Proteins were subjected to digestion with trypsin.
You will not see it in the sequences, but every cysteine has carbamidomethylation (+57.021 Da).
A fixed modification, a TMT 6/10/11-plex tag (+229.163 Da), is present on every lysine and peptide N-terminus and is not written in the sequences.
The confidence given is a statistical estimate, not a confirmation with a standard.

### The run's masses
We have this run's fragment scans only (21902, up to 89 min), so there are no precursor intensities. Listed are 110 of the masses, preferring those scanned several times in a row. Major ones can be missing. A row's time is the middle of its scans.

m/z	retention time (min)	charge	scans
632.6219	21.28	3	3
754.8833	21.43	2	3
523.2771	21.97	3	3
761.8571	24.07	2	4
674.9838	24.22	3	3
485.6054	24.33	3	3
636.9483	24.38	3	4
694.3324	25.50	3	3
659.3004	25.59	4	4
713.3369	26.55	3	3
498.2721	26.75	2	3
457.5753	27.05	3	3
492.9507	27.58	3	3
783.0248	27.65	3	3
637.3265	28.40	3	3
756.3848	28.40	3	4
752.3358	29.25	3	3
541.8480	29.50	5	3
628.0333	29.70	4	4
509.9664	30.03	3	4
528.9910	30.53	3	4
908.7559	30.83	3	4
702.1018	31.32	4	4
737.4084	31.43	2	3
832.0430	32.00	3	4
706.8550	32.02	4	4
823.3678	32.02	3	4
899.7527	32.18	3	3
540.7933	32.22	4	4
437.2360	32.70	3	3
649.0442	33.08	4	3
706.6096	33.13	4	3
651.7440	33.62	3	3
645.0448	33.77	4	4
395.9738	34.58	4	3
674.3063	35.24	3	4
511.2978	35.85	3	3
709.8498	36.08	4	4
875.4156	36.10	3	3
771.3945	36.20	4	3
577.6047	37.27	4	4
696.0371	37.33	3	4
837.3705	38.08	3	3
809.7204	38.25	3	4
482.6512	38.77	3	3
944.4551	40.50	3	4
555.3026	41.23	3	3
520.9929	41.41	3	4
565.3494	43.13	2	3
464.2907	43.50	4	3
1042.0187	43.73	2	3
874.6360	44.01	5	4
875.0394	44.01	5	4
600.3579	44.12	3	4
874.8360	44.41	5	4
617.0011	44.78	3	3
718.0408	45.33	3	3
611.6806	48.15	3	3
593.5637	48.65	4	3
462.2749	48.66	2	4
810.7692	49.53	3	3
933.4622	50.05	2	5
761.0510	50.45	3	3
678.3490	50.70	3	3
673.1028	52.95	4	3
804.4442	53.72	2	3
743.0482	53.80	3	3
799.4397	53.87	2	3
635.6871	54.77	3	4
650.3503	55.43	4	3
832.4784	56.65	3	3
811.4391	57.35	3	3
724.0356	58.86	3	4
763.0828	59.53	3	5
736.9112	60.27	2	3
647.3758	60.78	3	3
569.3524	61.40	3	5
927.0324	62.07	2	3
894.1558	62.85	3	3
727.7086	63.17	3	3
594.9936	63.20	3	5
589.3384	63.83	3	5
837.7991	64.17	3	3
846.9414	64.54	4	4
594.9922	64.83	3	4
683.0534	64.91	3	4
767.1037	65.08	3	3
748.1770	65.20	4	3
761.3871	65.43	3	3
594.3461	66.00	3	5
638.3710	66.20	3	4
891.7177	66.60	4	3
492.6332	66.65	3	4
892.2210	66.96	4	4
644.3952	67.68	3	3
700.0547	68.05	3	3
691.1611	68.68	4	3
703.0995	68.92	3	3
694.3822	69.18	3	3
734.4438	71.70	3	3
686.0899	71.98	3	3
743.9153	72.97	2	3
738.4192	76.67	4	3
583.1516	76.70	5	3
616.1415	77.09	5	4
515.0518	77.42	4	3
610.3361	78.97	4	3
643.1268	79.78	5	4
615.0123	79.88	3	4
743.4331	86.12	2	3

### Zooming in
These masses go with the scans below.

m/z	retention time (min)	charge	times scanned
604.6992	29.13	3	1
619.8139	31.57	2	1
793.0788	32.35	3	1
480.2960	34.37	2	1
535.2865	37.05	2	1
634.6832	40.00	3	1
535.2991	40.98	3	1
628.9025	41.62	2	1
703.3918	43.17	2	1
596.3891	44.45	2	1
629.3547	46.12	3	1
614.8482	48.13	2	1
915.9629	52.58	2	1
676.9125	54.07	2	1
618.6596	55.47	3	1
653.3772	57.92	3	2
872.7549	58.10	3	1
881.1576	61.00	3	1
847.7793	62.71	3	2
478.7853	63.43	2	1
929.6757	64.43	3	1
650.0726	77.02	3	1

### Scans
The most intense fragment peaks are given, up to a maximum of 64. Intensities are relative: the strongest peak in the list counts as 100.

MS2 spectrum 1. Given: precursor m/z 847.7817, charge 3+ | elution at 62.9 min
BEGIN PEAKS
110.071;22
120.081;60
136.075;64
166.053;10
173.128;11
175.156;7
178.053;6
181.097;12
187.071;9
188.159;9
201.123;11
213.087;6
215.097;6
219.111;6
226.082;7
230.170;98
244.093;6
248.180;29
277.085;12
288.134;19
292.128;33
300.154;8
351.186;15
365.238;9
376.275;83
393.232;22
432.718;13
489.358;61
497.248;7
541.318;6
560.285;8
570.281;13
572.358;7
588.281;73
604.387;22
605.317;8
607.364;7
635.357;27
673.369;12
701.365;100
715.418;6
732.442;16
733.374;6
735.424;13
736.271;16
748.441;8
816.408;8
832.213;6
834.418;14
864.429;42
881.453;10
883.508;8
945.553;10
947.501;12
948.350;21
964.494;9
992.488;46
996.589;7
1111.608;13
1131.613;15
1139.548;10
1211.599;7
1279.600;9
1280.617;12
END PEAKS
Peak identities:
- y1, 376.275
- y2, 489.358
- y3, 604.387
- y4, 732.442
- y6, 945.553
- y8, 1131.613
- b3, 588.281
- b4, 701.365
- b5, 864.429
- b6, 992.488
- b7, 1139.548
- y4-NH3, 715.418
- a3, 560.285
- a4, 673.369
- a6, 964.494
- SI-CO internal, 173.128
- GE internal, 187.071
- SI internal, 201.123
- FA internal, 219.111
- NE-H2O internal, 226.082
- NE internal, 244.093
- YQ internal, 292.128
- IGE internal, 300.154
- imm F, 120.081
- imm Y, 136.075
- tag ion, 230.170
Interpretation: DNEIYQFASIGEVNQDLK
Assignment confidence: 99%
Also possible: none in contention

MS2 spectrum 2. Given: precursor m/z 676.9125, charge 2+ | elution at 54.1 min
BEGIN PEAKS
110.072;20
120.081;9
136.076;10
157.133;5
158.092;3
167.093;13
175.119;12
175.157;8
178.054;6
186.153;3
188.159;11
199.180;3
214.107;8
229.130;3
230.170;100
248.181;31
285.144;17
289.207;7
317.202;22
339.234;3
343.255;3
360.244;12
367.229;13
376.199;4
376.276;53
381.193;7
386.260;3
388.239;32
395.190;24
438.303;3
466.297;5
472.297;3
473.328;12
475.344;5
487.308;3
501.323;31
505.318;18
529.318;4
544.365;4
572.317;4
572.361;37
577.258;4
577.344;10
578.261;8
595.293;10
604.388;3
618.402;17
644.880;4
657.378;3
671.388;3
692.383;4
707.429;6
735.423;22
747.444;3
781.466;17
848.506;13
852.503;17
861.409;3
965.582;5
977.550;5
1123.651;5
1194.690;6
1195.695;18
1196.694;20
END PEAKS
Peak identities:
- y1, 376.276
- y2, 505.318
- y3, 618.402
- y4, 781.466
- y5, 852.503
- y6, 965.582
- b1, 317.202
- b2, 388.239
- b3, 501.323
- b4, 572.361
- b5, 735.423
- b6, 848.506
- b7, 977.550
- y2-H2O, 487.308
- a1, 289.207
- a2, 360.244
- a3, 473.328
- a4, 544.365
- a5, 707.429
- imm Y, 136.076
- tag ion, 230.170
Interpretation: SALAYLEK
Assignment confidence: 99%
Also possible: none in contention

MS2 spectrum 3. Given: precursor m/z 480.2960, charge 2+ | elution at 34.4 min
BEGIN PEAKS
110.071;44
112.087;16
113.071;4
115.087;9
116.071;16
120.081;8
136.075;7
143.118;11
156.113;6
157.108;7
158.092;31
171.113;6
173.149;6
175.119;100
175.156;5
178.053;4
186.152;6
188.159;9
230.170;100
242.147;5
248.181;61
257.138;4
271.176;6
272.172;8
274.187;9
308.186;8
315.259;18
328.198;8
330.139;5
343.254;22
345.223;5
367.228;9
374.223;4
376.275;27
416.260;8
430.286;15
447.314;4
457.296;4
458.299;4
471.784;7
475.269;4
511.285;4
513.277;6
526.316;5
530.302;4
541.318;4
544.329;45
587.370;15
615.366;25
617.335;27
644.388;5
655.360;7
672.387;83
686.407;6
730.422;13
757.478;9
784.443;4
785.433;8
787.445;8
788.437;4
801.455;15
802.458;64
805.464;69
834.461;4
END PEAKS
Peak identities:
- y1, 175.119
- y3, 345.223
- y4, 416.260
- y5, 530.302
- y6, 617.335
- b1, 343.254
- b2, 430.286
- b3, 544.329
- b4, 615.366
- b5, 672.387
- y1-H2O, 157.108
- y1-NH3, 158.092
- y2-NH3, 271.176
- y3-NH3, 328.198
- y5-NH3, 513.277
- b3-H2O, 526.316
- b5-NH3, 655.360
- a1, 315.259
- a4, 587.370
- a5, 644.388
- prec-NH3++, 471.784
- AGI internal, 242.147
- SNAG internal, 330.139
- imm R-NH3, 112.087
- tag ion, 230.170
Interpretation: LSNAGIR
Assignment confidence: 99%
Also possible: none in contention

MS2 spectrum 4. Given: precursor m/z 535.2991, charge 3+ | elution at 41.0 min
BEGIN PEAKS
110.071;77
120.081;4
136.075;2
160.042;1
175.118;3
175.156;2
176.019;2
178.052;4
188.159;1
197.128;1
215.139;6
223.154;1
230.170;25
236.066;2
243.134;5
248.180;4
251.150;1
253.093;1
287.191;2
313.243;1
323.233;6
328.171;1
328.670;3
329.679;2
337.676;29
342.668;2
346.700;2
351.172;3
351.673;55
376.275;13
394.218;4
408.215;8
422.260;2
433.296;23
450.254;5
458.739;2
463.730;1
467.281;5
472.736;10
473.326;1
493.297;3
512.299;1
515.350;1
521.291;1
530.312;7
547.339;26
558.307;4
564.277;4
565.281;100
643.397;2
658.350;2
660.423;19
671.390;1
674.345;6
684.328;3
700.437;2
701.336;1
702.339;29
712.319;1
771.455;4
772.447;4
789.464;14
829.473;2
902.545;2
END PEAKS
Peak identities:
- y1, 376.275
- y2, 433.296
- y3, 547.339
- y4, 660.423
- y5, 789.464
- y6, 902.545
- b1, 287.191
- b2, 450.254
- b3, 565.281
- b4, 702.339
- b4++, 351.673
- b5++, 408.215
- b6++, 472.736
- y3-NH3, 530.312
- y4-NH3, 643.397
- y5-H2O, 771.455
- b4-H2O, 684.328
- b4-H2O++, 342.668
- b6-H2O++, 463.730
- a2, 422.260
- a4, 674.345
- LE-CO internal, 215.139
- HL-CO internal, 223.154
- LE internal, 243.134
- HL internal, 251.150
- DH internal, 253.093
- imm H, 110.071
- imm Y, 136.075
- tag ion, 230.170
Interpretation: GYDHLELNGK
Assignment confidence: 99%
Also possible: none in contention

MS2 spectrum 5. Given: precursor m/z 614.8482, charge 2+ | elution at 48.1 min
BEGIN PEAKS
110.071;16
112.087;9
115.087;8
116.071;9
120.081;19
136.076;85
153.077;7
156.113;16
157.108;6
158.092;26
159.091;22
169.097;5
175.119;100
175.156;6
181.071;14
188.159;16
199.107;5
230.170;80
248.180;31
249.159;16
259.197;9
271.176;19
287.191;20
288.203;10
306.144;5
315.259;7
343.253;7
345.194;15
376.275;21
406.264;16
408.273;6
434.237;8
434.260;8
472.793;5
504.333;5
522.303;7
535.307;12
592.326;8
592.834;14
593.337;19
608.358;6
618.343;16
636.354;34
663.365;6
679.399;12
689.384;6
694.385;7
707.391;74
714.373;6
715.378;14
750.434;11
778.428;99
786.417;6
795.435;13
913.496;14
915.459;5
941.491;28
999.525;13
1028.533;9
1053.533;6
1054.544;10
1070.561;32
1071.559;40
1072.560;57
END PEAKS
Peak identities:
- y1, 175.119
- y2, 288.203
- y4, 522.303
- y5, 593.337
- y6, 694.385
- y7, 795.435
- b1, 287.191
- b2, 434.260
- b3, 535.307
- b4, 636.354
- b5, 707.391
- b6, 778.428
- b7, 941.491
- y1-H2O, 157.108
- y1-NH3, 158.092
- y2-NH3, 271.176
- y3-NH3, 434.237
- b4-H2O, 618.343
- b5-H2O, 689.384
- a1, 259.197
- a2, 406.264
- a4, 608.358
- a5, 679.399
- a6, 750.434
- a7, 913.496
- AAY internal, 306.144
- imm R-NH3, 112.087
- imm F, 120.081
- imm Y, 136.076
- tag ion, 230.170
Interpretation: GFTTAAYLR
Assignment confidence: 99%
Also possible: none in contention

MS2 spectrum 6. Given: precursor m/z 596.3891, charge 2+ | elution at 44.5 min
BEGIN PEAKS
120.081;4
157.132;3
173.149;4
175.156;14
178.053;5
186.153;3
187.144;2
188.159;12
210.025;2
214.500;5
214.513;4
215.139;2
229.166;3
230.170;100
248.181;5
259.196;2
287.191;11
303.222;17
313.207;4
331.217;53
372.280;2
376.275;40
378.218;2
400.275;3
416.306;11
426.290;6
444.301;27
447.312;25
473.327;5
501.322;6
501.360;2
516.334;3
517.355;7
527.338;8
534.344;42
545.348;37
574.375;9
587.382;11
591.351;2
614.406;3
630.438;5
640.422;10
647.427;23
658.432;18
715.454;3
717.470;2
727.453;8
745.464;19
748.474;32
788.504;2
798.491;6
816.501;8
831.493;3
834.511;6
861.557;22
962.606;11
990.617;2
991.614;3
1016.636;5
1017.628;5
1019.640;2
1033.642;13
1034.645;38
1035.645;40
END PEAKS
Peak identities:
- y1, 376.275
- y2, 447.312
- y3, 534.344
- y4, 647.427
- y5, 748.474
- y6, 861.557
- b1, 331.217
- b2, 444.301
- b3, 545.348
- b4, 658.432
- b5, 745.464
- b6, 816.501
- y3-H2O, 516.334
- b2-H2O, 426.290
- b3-H2O, 527.338
- b4-H2O, 640.422
- b5-H2O, 727.453
- b6-H2O, 798.491
- a1, 303.222
- a2, 416.306
- a3, 517.355
- a4, 630.438
- a5, 717.470
- a6, 788.504
- prec-H2O++, 587.382
- LT-CO internal, 187.144
- LT internal, 215.139
- tag ion, 230.170
Interpretation: TLTLSAK
Assignment confidence: 99%
Also possible: none in contention

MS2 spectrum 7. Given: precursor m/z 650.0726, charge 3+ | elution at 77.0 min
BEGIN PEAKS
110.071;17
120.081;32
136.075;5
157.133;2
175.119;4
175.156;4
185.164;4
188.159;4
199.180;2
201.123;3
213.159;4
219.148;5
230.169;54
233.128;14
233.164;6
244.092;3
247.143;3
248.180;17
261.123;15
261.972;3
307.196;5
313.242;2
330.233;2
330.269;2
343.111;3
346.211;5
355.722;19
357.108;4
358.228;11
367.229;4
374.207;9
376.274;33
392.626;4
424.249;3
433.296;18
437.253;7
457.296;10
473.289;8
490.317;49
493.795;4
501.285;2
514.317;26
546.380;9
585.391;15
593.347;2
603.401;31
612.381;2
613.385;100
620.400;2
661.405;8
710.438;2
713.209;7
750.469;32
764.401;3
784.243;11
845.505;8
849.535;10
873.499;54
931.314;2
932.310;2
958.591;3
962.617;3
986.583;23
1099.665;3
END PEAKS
Peak identities:
- y1, 376.274
- y2, 490.317
- y3, 603.401
- y4, 750.469
- y5, 849.535
- y6, 962.617
- b1, 358.228
- b2, 457.296
- b3, 514.317
- b4, 613.385
- b5, 710.438
- b6, 873.499
- b7, 986.583
- b8, 1099.665
- y2-NH3, 473.289
- y3-H2O, 585.391
- y4-NH3++, 367.229
- a1, 330.233
- a6, 845.505
- a7, 958.591
- IV-CO internal, 185.164
- IV internal, 213.159
- VF-CO internal, 219.148
- PY-CO internal, 233.128
- VF internal, 247.143
- PY internal, 261.123
- PYI internal, 374.207
- imm F, 120.081
- imm Y, 136.075
- tag ion, 230.169
Interpretation: QVGVPYIIVFLNK
Assignment confidence: 99%
Also possible: none in contention

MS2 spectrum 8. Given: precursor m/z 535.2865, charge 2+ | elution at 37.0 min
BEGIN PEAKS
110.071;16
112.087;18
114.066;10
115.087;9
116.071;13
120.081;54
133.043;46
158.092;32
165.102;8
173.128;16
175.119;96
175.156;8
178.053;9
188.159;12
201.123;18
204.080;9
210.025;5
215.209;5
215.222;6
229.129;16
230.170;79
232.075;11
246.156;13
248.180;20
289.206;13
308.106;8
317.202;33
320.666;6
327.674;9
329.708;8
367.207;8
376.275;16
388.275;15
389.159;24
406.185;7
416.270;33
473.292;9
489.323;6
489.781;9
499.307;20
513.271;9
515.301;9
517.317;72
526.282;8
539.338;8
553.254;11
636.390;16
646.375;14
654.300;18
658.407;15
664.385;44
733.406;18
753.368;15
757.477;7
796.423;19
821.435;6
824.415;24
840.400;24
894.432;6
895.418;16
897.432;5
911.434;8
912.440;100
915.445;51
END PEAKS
Peak identities:
- y1, 175.119
- y2, 246.156
- y3, 406.185
- y4, 553.254
- y5, 654.300
- y6, 753.368
- b1, 317.202
- b2, 416.270
- b3, 517.317
- b4, 664.385
- b5, 824.415
- y1-NH3, 158.092
- y2-NH3, 229.129
- y3-NH3, 389.159
- b3-H2O, 499.307
- b4-H2O, 646.375
- a1, 289.206
- a2, 388.275
- a3, 489.323
- a4, 636.390
- a5, 796.423
- prec-H2O++, 526.282
- VT-CO internal, 173.128
- VT internal, 201.123
- CA-CO internal, 204.080
- CA internal, 232.075
- FC internal, 308.106
- imm R-NH3, 112.087
- imm F, 120.081
- imm C(cam), 133.043
- tag ion, 230.170
Interpretation: SVTFCAR
Assignment confidence: 99%
Also possible: none in contention

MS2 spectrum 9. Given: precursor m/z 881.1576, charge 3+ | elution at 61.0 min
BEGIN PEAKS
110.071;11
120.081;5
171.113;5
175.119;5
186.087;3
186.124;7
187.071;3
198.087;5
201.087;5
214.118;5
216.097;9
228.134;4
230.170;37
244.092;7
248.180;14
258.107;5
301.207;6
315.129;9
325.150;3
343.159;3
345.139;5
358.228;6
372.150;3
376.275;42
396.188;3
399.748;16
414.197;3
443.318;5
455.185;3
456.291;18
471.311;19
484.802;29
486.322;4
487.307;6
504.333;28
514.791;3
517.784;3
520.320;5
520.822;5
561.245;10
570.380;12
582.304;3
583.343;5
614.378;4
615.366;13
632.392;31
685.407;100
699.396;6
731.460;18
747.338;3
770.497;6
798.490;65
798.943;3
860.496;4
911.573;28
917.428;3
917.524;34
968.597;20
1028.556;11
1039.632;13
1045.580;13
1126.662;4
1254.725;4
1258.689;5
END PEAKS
Peak identities:
- y1, 376.275
- y2, 504.333
- y3, 632.392
- y4, 731.460
- y5, 860.496
- y6, 917.524
- y7, 1045.580
- y9, 1258.689
- b1, 301.207
- b2, 358.228
- b3, 471.311
- b4, 570.380
- b5, 685.407
- b6, 798.490
- b7, 911.573
- b8, 968.597
- b9, 1039.632
- b10, 1126.662
- b12, 1254.725
- y2-H2O, 486.322
- y2-NH3, 487.307
- y3-H2O, 614.378
- y3-NH3, 615.366
- y7-NH3, 1028.556
- a3, 443.318
- a6, 770.497
- GL internal, 171.113
- QG internal, 186.087
- NV-CO internal, 186.124
- GE internal, 187.071
- GAS-H2O internal, 198.087
- AE internal, 201.087
- NV internal, 214.118
- GAS internal, 216.097
- VQ internal, 228.134
- EN internal, 244.092
- GAE internal, 258.107
- AEN internal, 315.129
- ENV-H2O internal, 325.150
- ENV internal, 343.159
- SGAE internal, 345.139
- GAEN internal, 372.150
- AENV internal, 414.197
- tag ion, 230.170
Interpretation: AGLVDILGASGAENVQGEVQQK
Assignment confidence: 99%
Also possible: none in contention

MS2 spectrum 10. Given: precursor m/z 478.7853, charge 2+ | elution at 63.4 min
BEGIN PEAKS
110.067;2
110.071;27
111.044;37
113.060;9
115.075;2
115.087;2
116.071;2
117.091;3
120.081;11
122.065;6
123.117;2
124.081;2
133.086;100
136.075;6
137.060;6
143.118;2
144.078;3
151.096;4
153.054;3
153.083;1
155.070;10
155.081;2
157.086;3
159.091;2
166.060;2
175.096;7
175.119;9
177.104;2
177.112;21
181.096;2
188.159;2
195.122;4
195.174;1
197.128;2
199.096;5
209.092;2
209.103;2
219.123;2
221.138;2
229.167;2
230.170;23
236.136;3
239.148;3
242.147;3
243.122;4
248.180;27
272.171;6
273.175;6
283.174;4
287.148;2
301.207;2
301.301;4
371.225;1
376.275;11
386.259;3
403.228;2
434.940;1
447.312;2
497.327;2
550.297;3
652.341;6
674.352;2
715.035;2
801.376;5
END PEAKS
Peak identities: no assignments
Interpretation: unassigned

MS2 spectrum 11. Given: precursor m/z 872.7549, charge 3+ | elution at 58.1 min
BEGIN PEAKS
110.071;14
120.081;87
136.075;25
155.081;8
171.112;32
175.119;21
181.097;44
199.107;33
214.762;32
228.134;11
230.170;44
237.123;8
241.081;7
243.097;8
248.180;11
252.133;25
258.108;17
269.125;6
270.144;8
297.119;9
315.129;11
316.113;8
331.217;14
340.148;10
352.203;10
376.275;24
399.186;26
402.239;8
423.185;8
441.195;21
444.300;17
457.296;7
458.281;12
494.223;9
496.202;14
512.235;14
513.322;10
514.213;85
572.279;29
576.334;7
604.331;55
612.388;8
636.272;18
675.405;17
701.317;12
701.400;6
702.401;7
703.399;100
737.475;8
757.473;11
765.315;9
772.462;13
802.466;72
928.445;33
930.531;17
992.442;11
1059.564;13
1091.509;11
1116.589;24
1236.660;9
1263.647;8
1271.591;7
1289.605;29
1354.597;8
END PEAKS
Peak identities:
- y1, 175.119
- y6, 636.272
- y7, 765.315
- y10, 992.442
- b1, 331.217
- b2, 444.300
- b3, 604.331
- b4, 703.399
- b5, 802.466
- b6, 930.531
- b7, 1059.564
- b8, 1116.589
- b9, 1263.647
- y6-CH4SO, 572.279
- y7-CH4SO, 701.317
- y10-CH4SO, 928.445
- y11-CH4SO, 1091.509
- y13-CH4SO, 1289.605
- a3, 576.334
- a4, 675.405
- GGL internal, 228.134
- QEG-H2O internal, 297.119
- QEG internal, 315.129
- imm F, 120.081
- imm Y, 136.075
- tag ion, 230.170
Interpretation: TLCVVQEGFPTYGGLEGGAM[Oxidation]ER
Assignment confidence: 90%
Also possible: none in contention

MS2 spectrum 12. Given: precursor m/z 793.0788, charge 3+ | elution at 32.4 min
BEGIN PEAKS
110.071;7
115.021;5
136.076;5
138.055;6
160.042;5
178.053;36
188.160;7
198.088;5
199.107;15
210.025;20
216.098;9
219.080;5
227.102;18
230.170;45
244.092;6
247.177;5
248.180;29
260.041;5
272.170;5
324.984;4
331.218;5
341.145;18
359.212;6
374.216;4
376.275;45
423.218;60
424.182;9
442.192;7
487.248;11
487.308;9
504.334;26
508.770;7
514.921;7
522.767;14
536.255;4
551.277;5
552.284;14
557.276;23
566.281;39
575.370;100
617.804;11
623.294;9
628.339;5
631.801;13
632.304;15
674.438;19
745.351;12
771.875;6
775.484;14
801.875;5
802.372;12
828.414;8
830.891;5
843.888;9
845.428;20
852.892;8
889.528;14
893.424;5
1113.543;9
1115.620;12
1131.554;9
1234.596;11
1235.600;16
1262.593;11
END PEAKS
Peak identities:
- y1, 376.275
- y2, 504.334
- y3, 575.370
- y4, 674.438
- y5, 775.484
- y6, 889.528
- y8, 1115.620
- b1, 359.212
- b5, 845.428
- b5++, 423.218
- b6++, 487.248
- b7++, 522.767
- b8, 1131.554
- b8++, 566.281
- b9, 1262.593
- b9++, 631.801
- b12++, 801.875
- y2-NH3, 487.308
- b8-H2O, 1113.543
- b8-H2O++, 557.276
- b9-NH3++, 623.294
- b13-NH3++, 843.888
- a1, 331.218
- a9, 1234.596
- NT-H2O internal, 198.088
- PE-CO internal, 199.107
- NT internal, 216.098
- SM internal, 219.080
- PE internal, 227.102
- DQ internal, 244.092
- PEN internal, 341.145
- PENT internal, 442.192
- tag ion, 230.170
- b9++ iso1, 632.304
- a9 iso1, 1235.600
Interpretation: ERNTDQASMPENTVAQK
Assignment confidence: 99%
Also possible: none in contention

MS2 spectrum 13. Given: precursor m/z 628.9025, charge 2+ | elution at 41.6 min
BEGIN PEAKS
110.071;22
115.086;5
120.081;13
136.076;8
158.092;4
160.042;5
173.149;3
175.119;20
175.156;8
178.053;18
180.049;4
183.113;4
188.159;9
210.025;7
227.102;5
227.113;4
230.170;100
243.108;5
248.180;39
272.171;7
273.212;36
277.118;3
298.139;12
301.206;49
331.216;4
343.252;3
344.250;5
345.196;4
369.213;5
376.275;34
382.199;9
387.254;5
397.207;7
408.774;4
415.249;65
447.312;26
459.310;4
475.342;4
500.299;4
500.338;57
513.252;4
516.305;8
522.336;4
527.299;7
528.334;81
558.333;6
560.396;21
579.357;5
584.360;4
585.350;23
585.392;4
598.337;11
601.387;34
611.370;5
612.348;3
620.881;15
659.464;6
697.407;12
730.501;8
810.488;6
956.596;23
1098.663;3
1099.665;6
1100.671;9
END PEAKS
Peak identities:
- y1, 376.275
- y2, 447.312
- y3, 560.396
- y4, 659.464
- y5, 730.501
- y7, 956.596
- b1, 301.206
- b3, 527.299
- b4, 598.337
- b5, 697.407
- b6, 810.488
- a1, 273.212
- PEA internal, 298.139
- PEAV internal, 397.207
- tag ion, 230.170
Interpretation: APEAVIAK
Assignment confidence: 99%
Also possible: none in contention

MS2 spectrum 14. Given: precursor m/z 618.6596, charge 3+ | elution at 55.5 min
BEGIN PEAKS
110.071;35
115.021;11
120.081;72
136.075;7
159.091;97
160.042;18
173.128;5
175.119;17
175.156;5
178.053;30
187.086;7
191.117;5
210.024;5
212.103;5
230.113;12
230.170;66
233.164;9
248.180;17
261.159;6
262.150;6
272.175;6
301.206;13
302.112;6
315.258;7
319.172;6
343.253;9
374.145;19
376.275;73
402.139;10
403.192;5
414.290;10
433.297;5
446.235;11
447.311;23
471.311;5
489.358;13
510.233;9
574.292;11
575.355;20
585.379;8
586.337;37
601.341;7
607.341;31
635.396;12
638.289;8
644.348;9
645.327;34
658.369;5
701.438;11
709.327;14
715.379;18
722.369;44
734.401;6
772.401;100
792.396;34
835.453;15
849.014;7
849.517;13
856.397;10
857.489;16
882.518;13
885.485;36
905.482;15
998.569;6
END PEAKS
Peak identities:
- y1, 175.119
- y2, 262.150
- y4, 510.233
- y5, 638.289
- y6, 709.327
- y7, 856.397
- b1, 301.206
- b2, 414.290
- b3, 471.311
- b4, 586.337
- b5, 715.379
- b6, 772.401
- b7, 885.485
- b8, 998.569
- y4-CH4SO, 446.235
- y5-CH4SO, 574.292
- y6-CH4SO, 645.327
- y7-CH4SO, 792.396
- y8-CH4SO, 905.482
- a7, 857.489
- imm F, 120.081
- tag ion, 230.170
Interpretation: AIGDEGILFAQTM[Oxidation]SR
Assignment confidence: 99%
Also possible: none in contention

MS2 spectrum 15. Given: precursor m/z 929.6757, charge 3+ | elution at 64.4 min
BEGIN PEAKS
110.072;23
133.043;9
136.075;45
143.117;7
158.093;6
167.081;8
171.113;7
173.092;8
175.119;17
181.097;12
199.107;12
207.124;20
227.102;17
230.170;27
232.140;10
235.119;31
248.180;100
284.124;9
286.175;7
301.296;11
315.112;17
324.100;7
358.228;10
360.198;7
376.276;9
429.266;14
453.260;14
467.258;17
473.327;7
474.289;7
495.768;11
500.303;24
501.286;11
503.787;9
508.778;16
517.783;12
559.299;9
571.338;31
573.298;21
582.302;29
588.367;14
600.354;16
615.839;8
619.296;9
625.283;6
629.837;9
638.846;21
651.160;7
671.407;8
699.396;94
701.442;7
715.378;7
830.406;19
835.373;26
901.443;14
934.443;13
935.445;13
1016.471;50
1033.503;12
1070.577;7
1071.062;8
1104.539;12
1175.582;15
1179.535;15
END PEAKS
Peak identities: no assignments
Interpretation: unidentified

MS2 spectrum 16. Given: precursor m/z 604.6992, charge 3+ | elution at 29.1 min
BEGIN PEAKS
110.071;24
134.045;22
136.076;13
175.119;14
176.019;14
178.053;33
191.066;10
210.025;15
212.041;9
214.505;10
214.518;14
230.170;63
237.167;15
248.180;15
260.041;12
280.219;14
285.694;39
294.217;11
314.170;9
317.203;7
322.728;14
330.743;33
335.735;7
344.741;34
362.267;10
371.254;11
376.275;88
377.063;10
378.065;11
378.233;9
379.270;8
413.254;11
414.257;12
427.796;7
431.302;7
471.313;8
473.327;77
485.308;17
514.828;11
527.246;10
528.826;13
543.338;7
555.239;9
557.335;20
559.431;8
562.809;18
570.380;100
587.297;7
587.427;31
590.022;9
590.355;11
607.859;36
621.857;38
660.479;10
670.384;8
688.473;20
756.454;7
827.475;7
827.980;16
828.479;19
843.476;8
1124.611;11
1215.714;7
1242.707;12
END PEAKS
Peak identities:
- y1, 376.275
- y2, 473.327
- y2++, 237.167
- y3, 570.380
- y3++, 285.694
- y6, 843.476
- y9, 1124.611
- y9++, 562.809
- b1, 587.427
- b1++, 294.217
- b2, 688.473
- b2++, 344.741
- b5++, 485.308
- b6++, 528.826
- b7++, 557.335
- b8, 1242.707
- b8++, 621.857
- b9++, 670.384
- b2-H2O++, 335.735
- a1, 559.431
- a2, 660.479
- PPSSGE internal, 555.239
- tag ion, 230.170
Interpretation: KTPPSSGEPPK
Assignment confidence: 99%
Also possible: none in contention

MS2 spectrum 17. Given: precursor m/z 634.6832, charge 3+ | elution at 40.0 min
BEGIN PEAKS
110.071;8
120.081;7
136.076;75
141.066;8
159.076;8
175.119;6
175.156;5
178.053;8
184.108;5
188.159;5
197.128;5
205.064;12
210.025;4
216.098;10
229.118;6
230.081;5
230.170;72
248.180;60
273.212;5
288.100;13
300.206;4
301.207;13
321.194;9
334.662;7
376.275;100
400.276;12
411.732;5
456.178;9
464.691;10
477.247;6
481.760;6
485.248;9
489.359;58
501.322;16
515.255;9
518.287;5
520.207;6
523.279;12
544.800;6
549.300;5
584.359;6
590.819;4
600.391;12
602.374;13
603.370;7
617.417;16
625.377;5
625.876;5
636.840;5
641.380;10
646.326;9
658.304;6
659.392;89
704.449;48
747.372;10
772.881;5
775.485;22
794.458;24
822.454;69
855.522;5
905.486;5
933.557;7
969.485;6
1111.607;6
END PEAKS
Peak identities:
- y1, 376.275
- y2, 489.359
- y3, 617.417
- y4, 704.449
- y5, 775.485
- y7, 933.557
- b1, 301.207
- b2, 400.276
- b3, 501.322
- b4, 602.374
- b5, 659.392
- b6, 822.454
- b7, 969.485
- y3-NH3, 600.391
- b4-H2O, 584.359
- b5-H2O, 641.380
- b7-CH4SO, 905.486
- a1, 273.212
- a6, 794.458
- TG-H2O internal, 141.066
- TG internal, 159.076
- M[Oxidation]G internal, 205.064
- SQ internal, 216.098
- imm Y, 136.076
- tag ion, 230.170
Interpretation: AVTTGYM[Oxidation]GTASQIK
Assignment confidence: 99%
Also possible: none in contention

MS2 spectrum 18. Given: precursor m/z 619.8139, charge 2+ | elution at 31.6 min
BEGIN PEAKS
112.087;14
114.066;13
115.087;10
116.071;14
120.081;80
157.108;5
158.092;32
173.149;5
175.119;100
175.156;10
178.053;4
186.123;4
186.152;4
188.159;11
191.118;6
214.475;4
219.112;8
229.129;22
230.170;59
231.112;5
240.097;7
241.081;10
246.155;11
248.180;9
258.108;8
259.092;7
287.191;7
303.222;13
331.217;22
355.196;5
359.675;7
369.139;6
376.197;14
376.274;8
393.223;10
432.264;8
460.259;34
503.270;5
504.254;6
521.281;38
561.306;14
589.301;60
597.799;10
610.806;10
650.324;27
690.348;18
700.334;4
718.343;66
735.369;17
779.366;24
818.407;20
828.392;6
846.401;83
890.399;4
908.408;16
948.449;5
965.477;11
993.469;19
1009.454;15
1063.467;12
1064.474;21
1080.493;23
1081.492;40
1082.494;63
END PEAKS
Peak identities:
- y1, 175.119
- y2, 246.155
- y3, 393.223
- y4, 521.281
- y5, 650.324
- y6, 779.366
- y7, 908.408
- b1, 331.217
- b2, 460.259
- b3, 589.301
- b4, 718.343
- b5, 846.401
- b6, 993.469
- y1-H2O, 157.108
- y1-NH3, 158.092
- y2-NH3, 229.129
- y3-NH3, 376.197
- y4-H2O, 503.270
- y4-NH3, 504.254
- y7-H2O, 890.399
- b4-H2O, 700.334
- b5-H2O, 828.392
- a1, 303.222
- a2, 432.264
- a3, 561.306
- a4, 690.348
- a5, 818.407
- a6, 965.477
- prec-H2O++, 610.806
- FA-CO internal, 191.118
- FA internal, 219.112
- EQ-H2O internal, 240.097
- EE-H2O internal, 241.081
- EQ internal, 258.108
- EE internal, 259.092
- imm R-NH3, 112.087
- imm F, 120.081
- tag ion, 230.170
Interpretation: TEEEQFAR
Assignment confidence: 99%
Also possible: none in contention

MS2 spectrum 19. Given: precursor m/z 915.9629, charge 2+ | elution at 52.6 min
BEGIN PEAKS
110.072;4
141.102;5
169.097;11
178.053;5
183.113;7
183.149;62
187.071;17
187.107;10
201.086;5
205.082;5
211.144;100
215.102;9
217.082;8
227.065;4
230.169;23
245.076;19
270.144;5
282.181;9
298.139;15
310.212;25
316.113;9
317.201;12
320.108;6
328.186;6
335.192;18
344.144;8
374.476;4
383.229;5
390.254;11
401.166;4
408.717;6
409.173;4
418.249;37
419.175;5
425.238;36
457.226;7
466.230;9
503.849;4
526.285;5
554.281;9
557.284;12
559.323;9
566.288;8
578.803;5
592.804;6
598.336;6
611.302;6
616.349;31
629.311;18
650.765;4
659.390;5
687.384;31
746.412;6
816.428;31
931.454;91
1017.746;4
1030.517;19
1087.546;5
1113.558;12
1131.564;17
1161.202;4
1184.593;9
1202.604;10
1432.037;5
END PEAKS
Peak identities:
- y2, 205.082
- y3, 320.108
- y4, 419.175
- y6, 629.311
- b1, 317.201
- b2, 418.249
- b4, 616.349
- b5, 687.384
- b6, 816.428
- b7, 931.454
- b8, 1030.517
- b9, 1131.564
- b10, 1202.604
- y2-H2O, 187.071
- y4-H2O, 401.166
- y6-H2O, 611.302
- b4-H2O, 598.336
- b9-H2O, 1113.558
- b10-H2O, 1184.593
- a2, 390.254
- a5, 659.390
- AP-CO internal, 141.102
- AP internal, 169.097
- PL-CO internal, 183.149
- DV-CO internal, 187.107
- AE internal, 201.086
- PL internal, 211.144
- DV internal, 215.102
- ED-CO internal, 217.082
- ED-H2O internal, 227.065
- ED internal, 245.076
- PTA internal, 270.144
- APL internal, 282.181
- PLV internal, 310.212
- AED internal, 316.113
- LVD internal, 328.186
- EDV internal, 344.144
- TAPL internal, 383.229
- PLVD internal, 425.238
- LVDE internal, 457.226
- PLVDE internal, 554.281
- tag ion, 230.169
Interpretation: STPTAEDVTAPLVDEG
Assignment confidence: 99%
Also possible: none in contention

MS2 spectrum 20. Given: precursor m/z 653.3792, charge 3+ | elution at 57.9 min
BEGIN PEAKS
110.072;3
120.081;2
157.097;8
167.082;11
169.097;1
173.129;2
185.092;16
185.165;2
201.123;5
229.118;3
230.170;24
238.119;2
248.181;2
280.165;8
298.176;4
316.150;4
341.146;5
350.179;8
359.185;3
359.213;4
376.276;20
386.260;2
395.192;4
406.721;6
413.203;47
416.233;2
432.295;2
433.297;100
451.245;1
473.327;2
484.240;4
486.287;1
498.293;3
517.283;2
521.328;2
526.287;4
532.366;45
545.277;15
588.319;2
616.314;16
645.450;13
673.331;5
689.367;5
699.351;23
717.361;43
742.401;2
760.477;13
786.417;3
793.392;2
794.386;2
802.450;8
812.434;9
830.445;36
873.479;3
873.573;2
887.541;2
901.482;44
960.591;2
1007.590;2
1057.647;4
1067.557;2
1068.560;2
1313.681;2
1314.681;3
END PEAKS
Peak identities:
- y1, 376.276
- y2, 433.297
- y3, 532.366
- y4, 645.450
- y5, 760.477
- y7, 960.591
- y8, 1057.647
- b1, 359.213
- b2, 416.233
- b3, 545.277
- b4, 616.314
- b5, 717.361
- b6, 830.445
- b7, 901.482
- b11, 1313.681
- b5-H2O, 699.351
- b6-H2O, 812.434
- b9-H2O, 1067.557
- a3, 517.283
- a4, 588.319
- a5, 689.367
- a6, 802.450
- VG internal, 157.097
- PS-H2O internal, 167.082
- AP internal, 169.097
- SL-CO internal, 173.129
- PS internal, 185.092
- SL internal, 201.123
- LD internal, 229.118
- PSL-H2O internal, 280.165
- PSL internal, 298.176
- SLD internal, 316.150
- PSLD internal, 413.203
- PSLDL internal, 526.287
- tag ion, 230.170
- b9-H2O iso1, 1068.560
- b11 iso1, 1314.681
Interpretation: EGEATLAPSLDLVGK
Assignment confidence: 99%
Also possible: none in contention

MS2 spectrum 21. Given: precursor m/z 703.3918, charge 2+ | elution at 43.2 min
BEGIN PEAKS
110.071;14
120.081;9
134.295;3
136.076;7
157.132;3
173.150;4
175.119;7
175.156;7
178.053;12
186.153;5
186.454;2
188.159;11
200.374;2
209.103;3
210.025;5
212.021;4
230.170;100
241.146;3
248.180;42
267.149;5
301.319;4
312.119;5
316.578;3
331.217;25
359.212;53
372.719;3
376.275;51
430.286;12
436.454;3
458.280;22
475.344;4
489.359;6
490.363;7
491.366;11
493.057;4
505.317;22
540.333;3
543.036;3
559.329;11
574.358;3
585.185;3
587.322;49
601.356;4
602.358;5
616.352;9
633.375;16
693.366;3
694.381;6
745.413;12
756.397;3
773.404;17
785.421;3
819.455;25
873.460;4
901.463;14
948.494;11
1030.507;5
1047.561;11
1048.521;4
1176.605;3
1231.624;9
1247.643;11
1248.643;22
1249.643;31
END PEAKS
Peak identities:
- y1, 376.275
- y2, 505.317
- y3, 633.375
- y4, 819.455
- y5, 948.494
- y6, 1047.561
- b1, 359.212
- b2, 458.280
- b3, 587.322
- b4, 773.404
- b5, 901.463
- b6, 1030.507
- y3-NH3, 616.352
- a1, 331.217
- a2, 430.286
- a3, 559.329
- a5, 873.460
- prec-H2O++, 694.381
- tag ion, 230.170
Interpretation: EVEWQEK
Assignment confidence: 99%
Also possible: none in contention

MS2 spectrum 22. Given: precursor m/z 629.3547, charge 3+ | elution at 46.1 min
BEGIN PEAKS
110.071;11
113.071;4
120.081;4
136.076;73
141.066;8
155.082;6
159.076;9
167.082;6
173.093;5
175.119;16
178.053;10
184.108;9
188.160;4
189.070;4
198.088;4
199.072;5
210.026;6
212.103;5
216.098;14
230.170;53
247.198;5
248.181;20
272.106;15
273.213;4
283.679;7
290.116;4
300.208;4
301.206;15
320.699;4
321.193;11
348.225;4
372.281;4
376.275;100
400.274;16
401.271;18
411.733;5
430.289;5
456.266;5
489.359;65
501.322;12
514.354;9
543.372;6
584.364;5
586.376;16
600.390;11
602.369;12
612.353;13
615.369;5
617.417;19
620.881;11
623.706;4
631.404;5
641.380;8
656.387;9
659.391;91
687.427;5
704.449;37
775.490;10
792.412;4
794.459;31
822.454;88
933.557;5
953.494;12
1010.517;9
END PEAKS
Against scan 17, the neutral mass is about 15.99 Da lighter. The peaks in common include scan 17's b5, b6, y1, y2, y3, y4, y5 and y7. Moved by the same mass: scan 17's b7 to 953.494.
Peak identities:
- y1, 376.275
- y2, 489.359
- y3, 617.417
- y4, 704.449
- y5, 775.490
- y7, 933.557
- b1, 301.206
- b2, 400.274
- b3, 501.322
- b4, 602.369
- b5, 659.391
- b6, 822.454
- b7, 953.494
- b8, 1010.517
- y3-NH3, 600.390
- y4-NH3, 687.427
- b4-H2O, 584.364
- b5-H2O, 641.380
- a1, 273.213
- a2, 372.281
- a6, 794.459
- TG-H2O internal, 141.066
- TA-H2O internal, 155.082
- TG internal, 159.076
- TA internal, 173.093
- MG internal, 189.070
- SQ-H2O internal, 198.088
- SQ internal, 216.098
- MGT-H2O internal, 272.106
- MGT internal, 290.116
- imm Y, 136.076
- tag ion, 230.170
Interpretation: AVTTGYMGTASQIK
Assignment confidence: 99%
Also possible: none in contention

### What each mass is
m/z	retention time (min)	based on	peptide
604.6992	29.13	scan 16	KTPPSSGEPPK
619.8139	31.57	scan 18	TEEEQFAR
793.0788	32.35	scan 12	ERNTDQASMPENTVAQK
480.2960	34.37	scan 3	LSNAGIR
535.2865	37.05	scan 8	SVTFCAR
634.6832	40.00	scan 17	AVTTGYM[Oxidation]GTASQIK
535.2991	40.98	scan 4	GYDHLELNGK
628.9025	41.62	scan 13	APEAVIAK
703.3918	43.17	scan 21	EVEWQEK
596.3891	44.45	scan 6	TLTLSAK
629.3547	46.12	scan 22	AVTTGYMGTASQIK
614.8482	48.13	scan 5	GFTTAAYLR
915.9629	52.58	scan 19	STPTAEDVTAPLVDEG
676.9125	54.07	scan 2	SALAYLEK
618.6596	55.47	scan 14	AIGDEGILFAQTM[Oxidation]SR
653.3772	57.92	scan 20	EGEATLAPSLDLVGK
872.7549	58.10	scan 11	TLCVVQEGFPTYGGLEGGAM[Oxidation]ER
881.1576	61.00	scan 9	AGLVDILGASGAENVQGEVQQK
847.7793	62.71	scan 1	DNEIYQFASIGEVNQDLK
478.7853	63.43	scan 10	no label
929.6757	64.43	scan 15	no label
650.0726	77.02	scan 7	QVGVPYIIVFLNK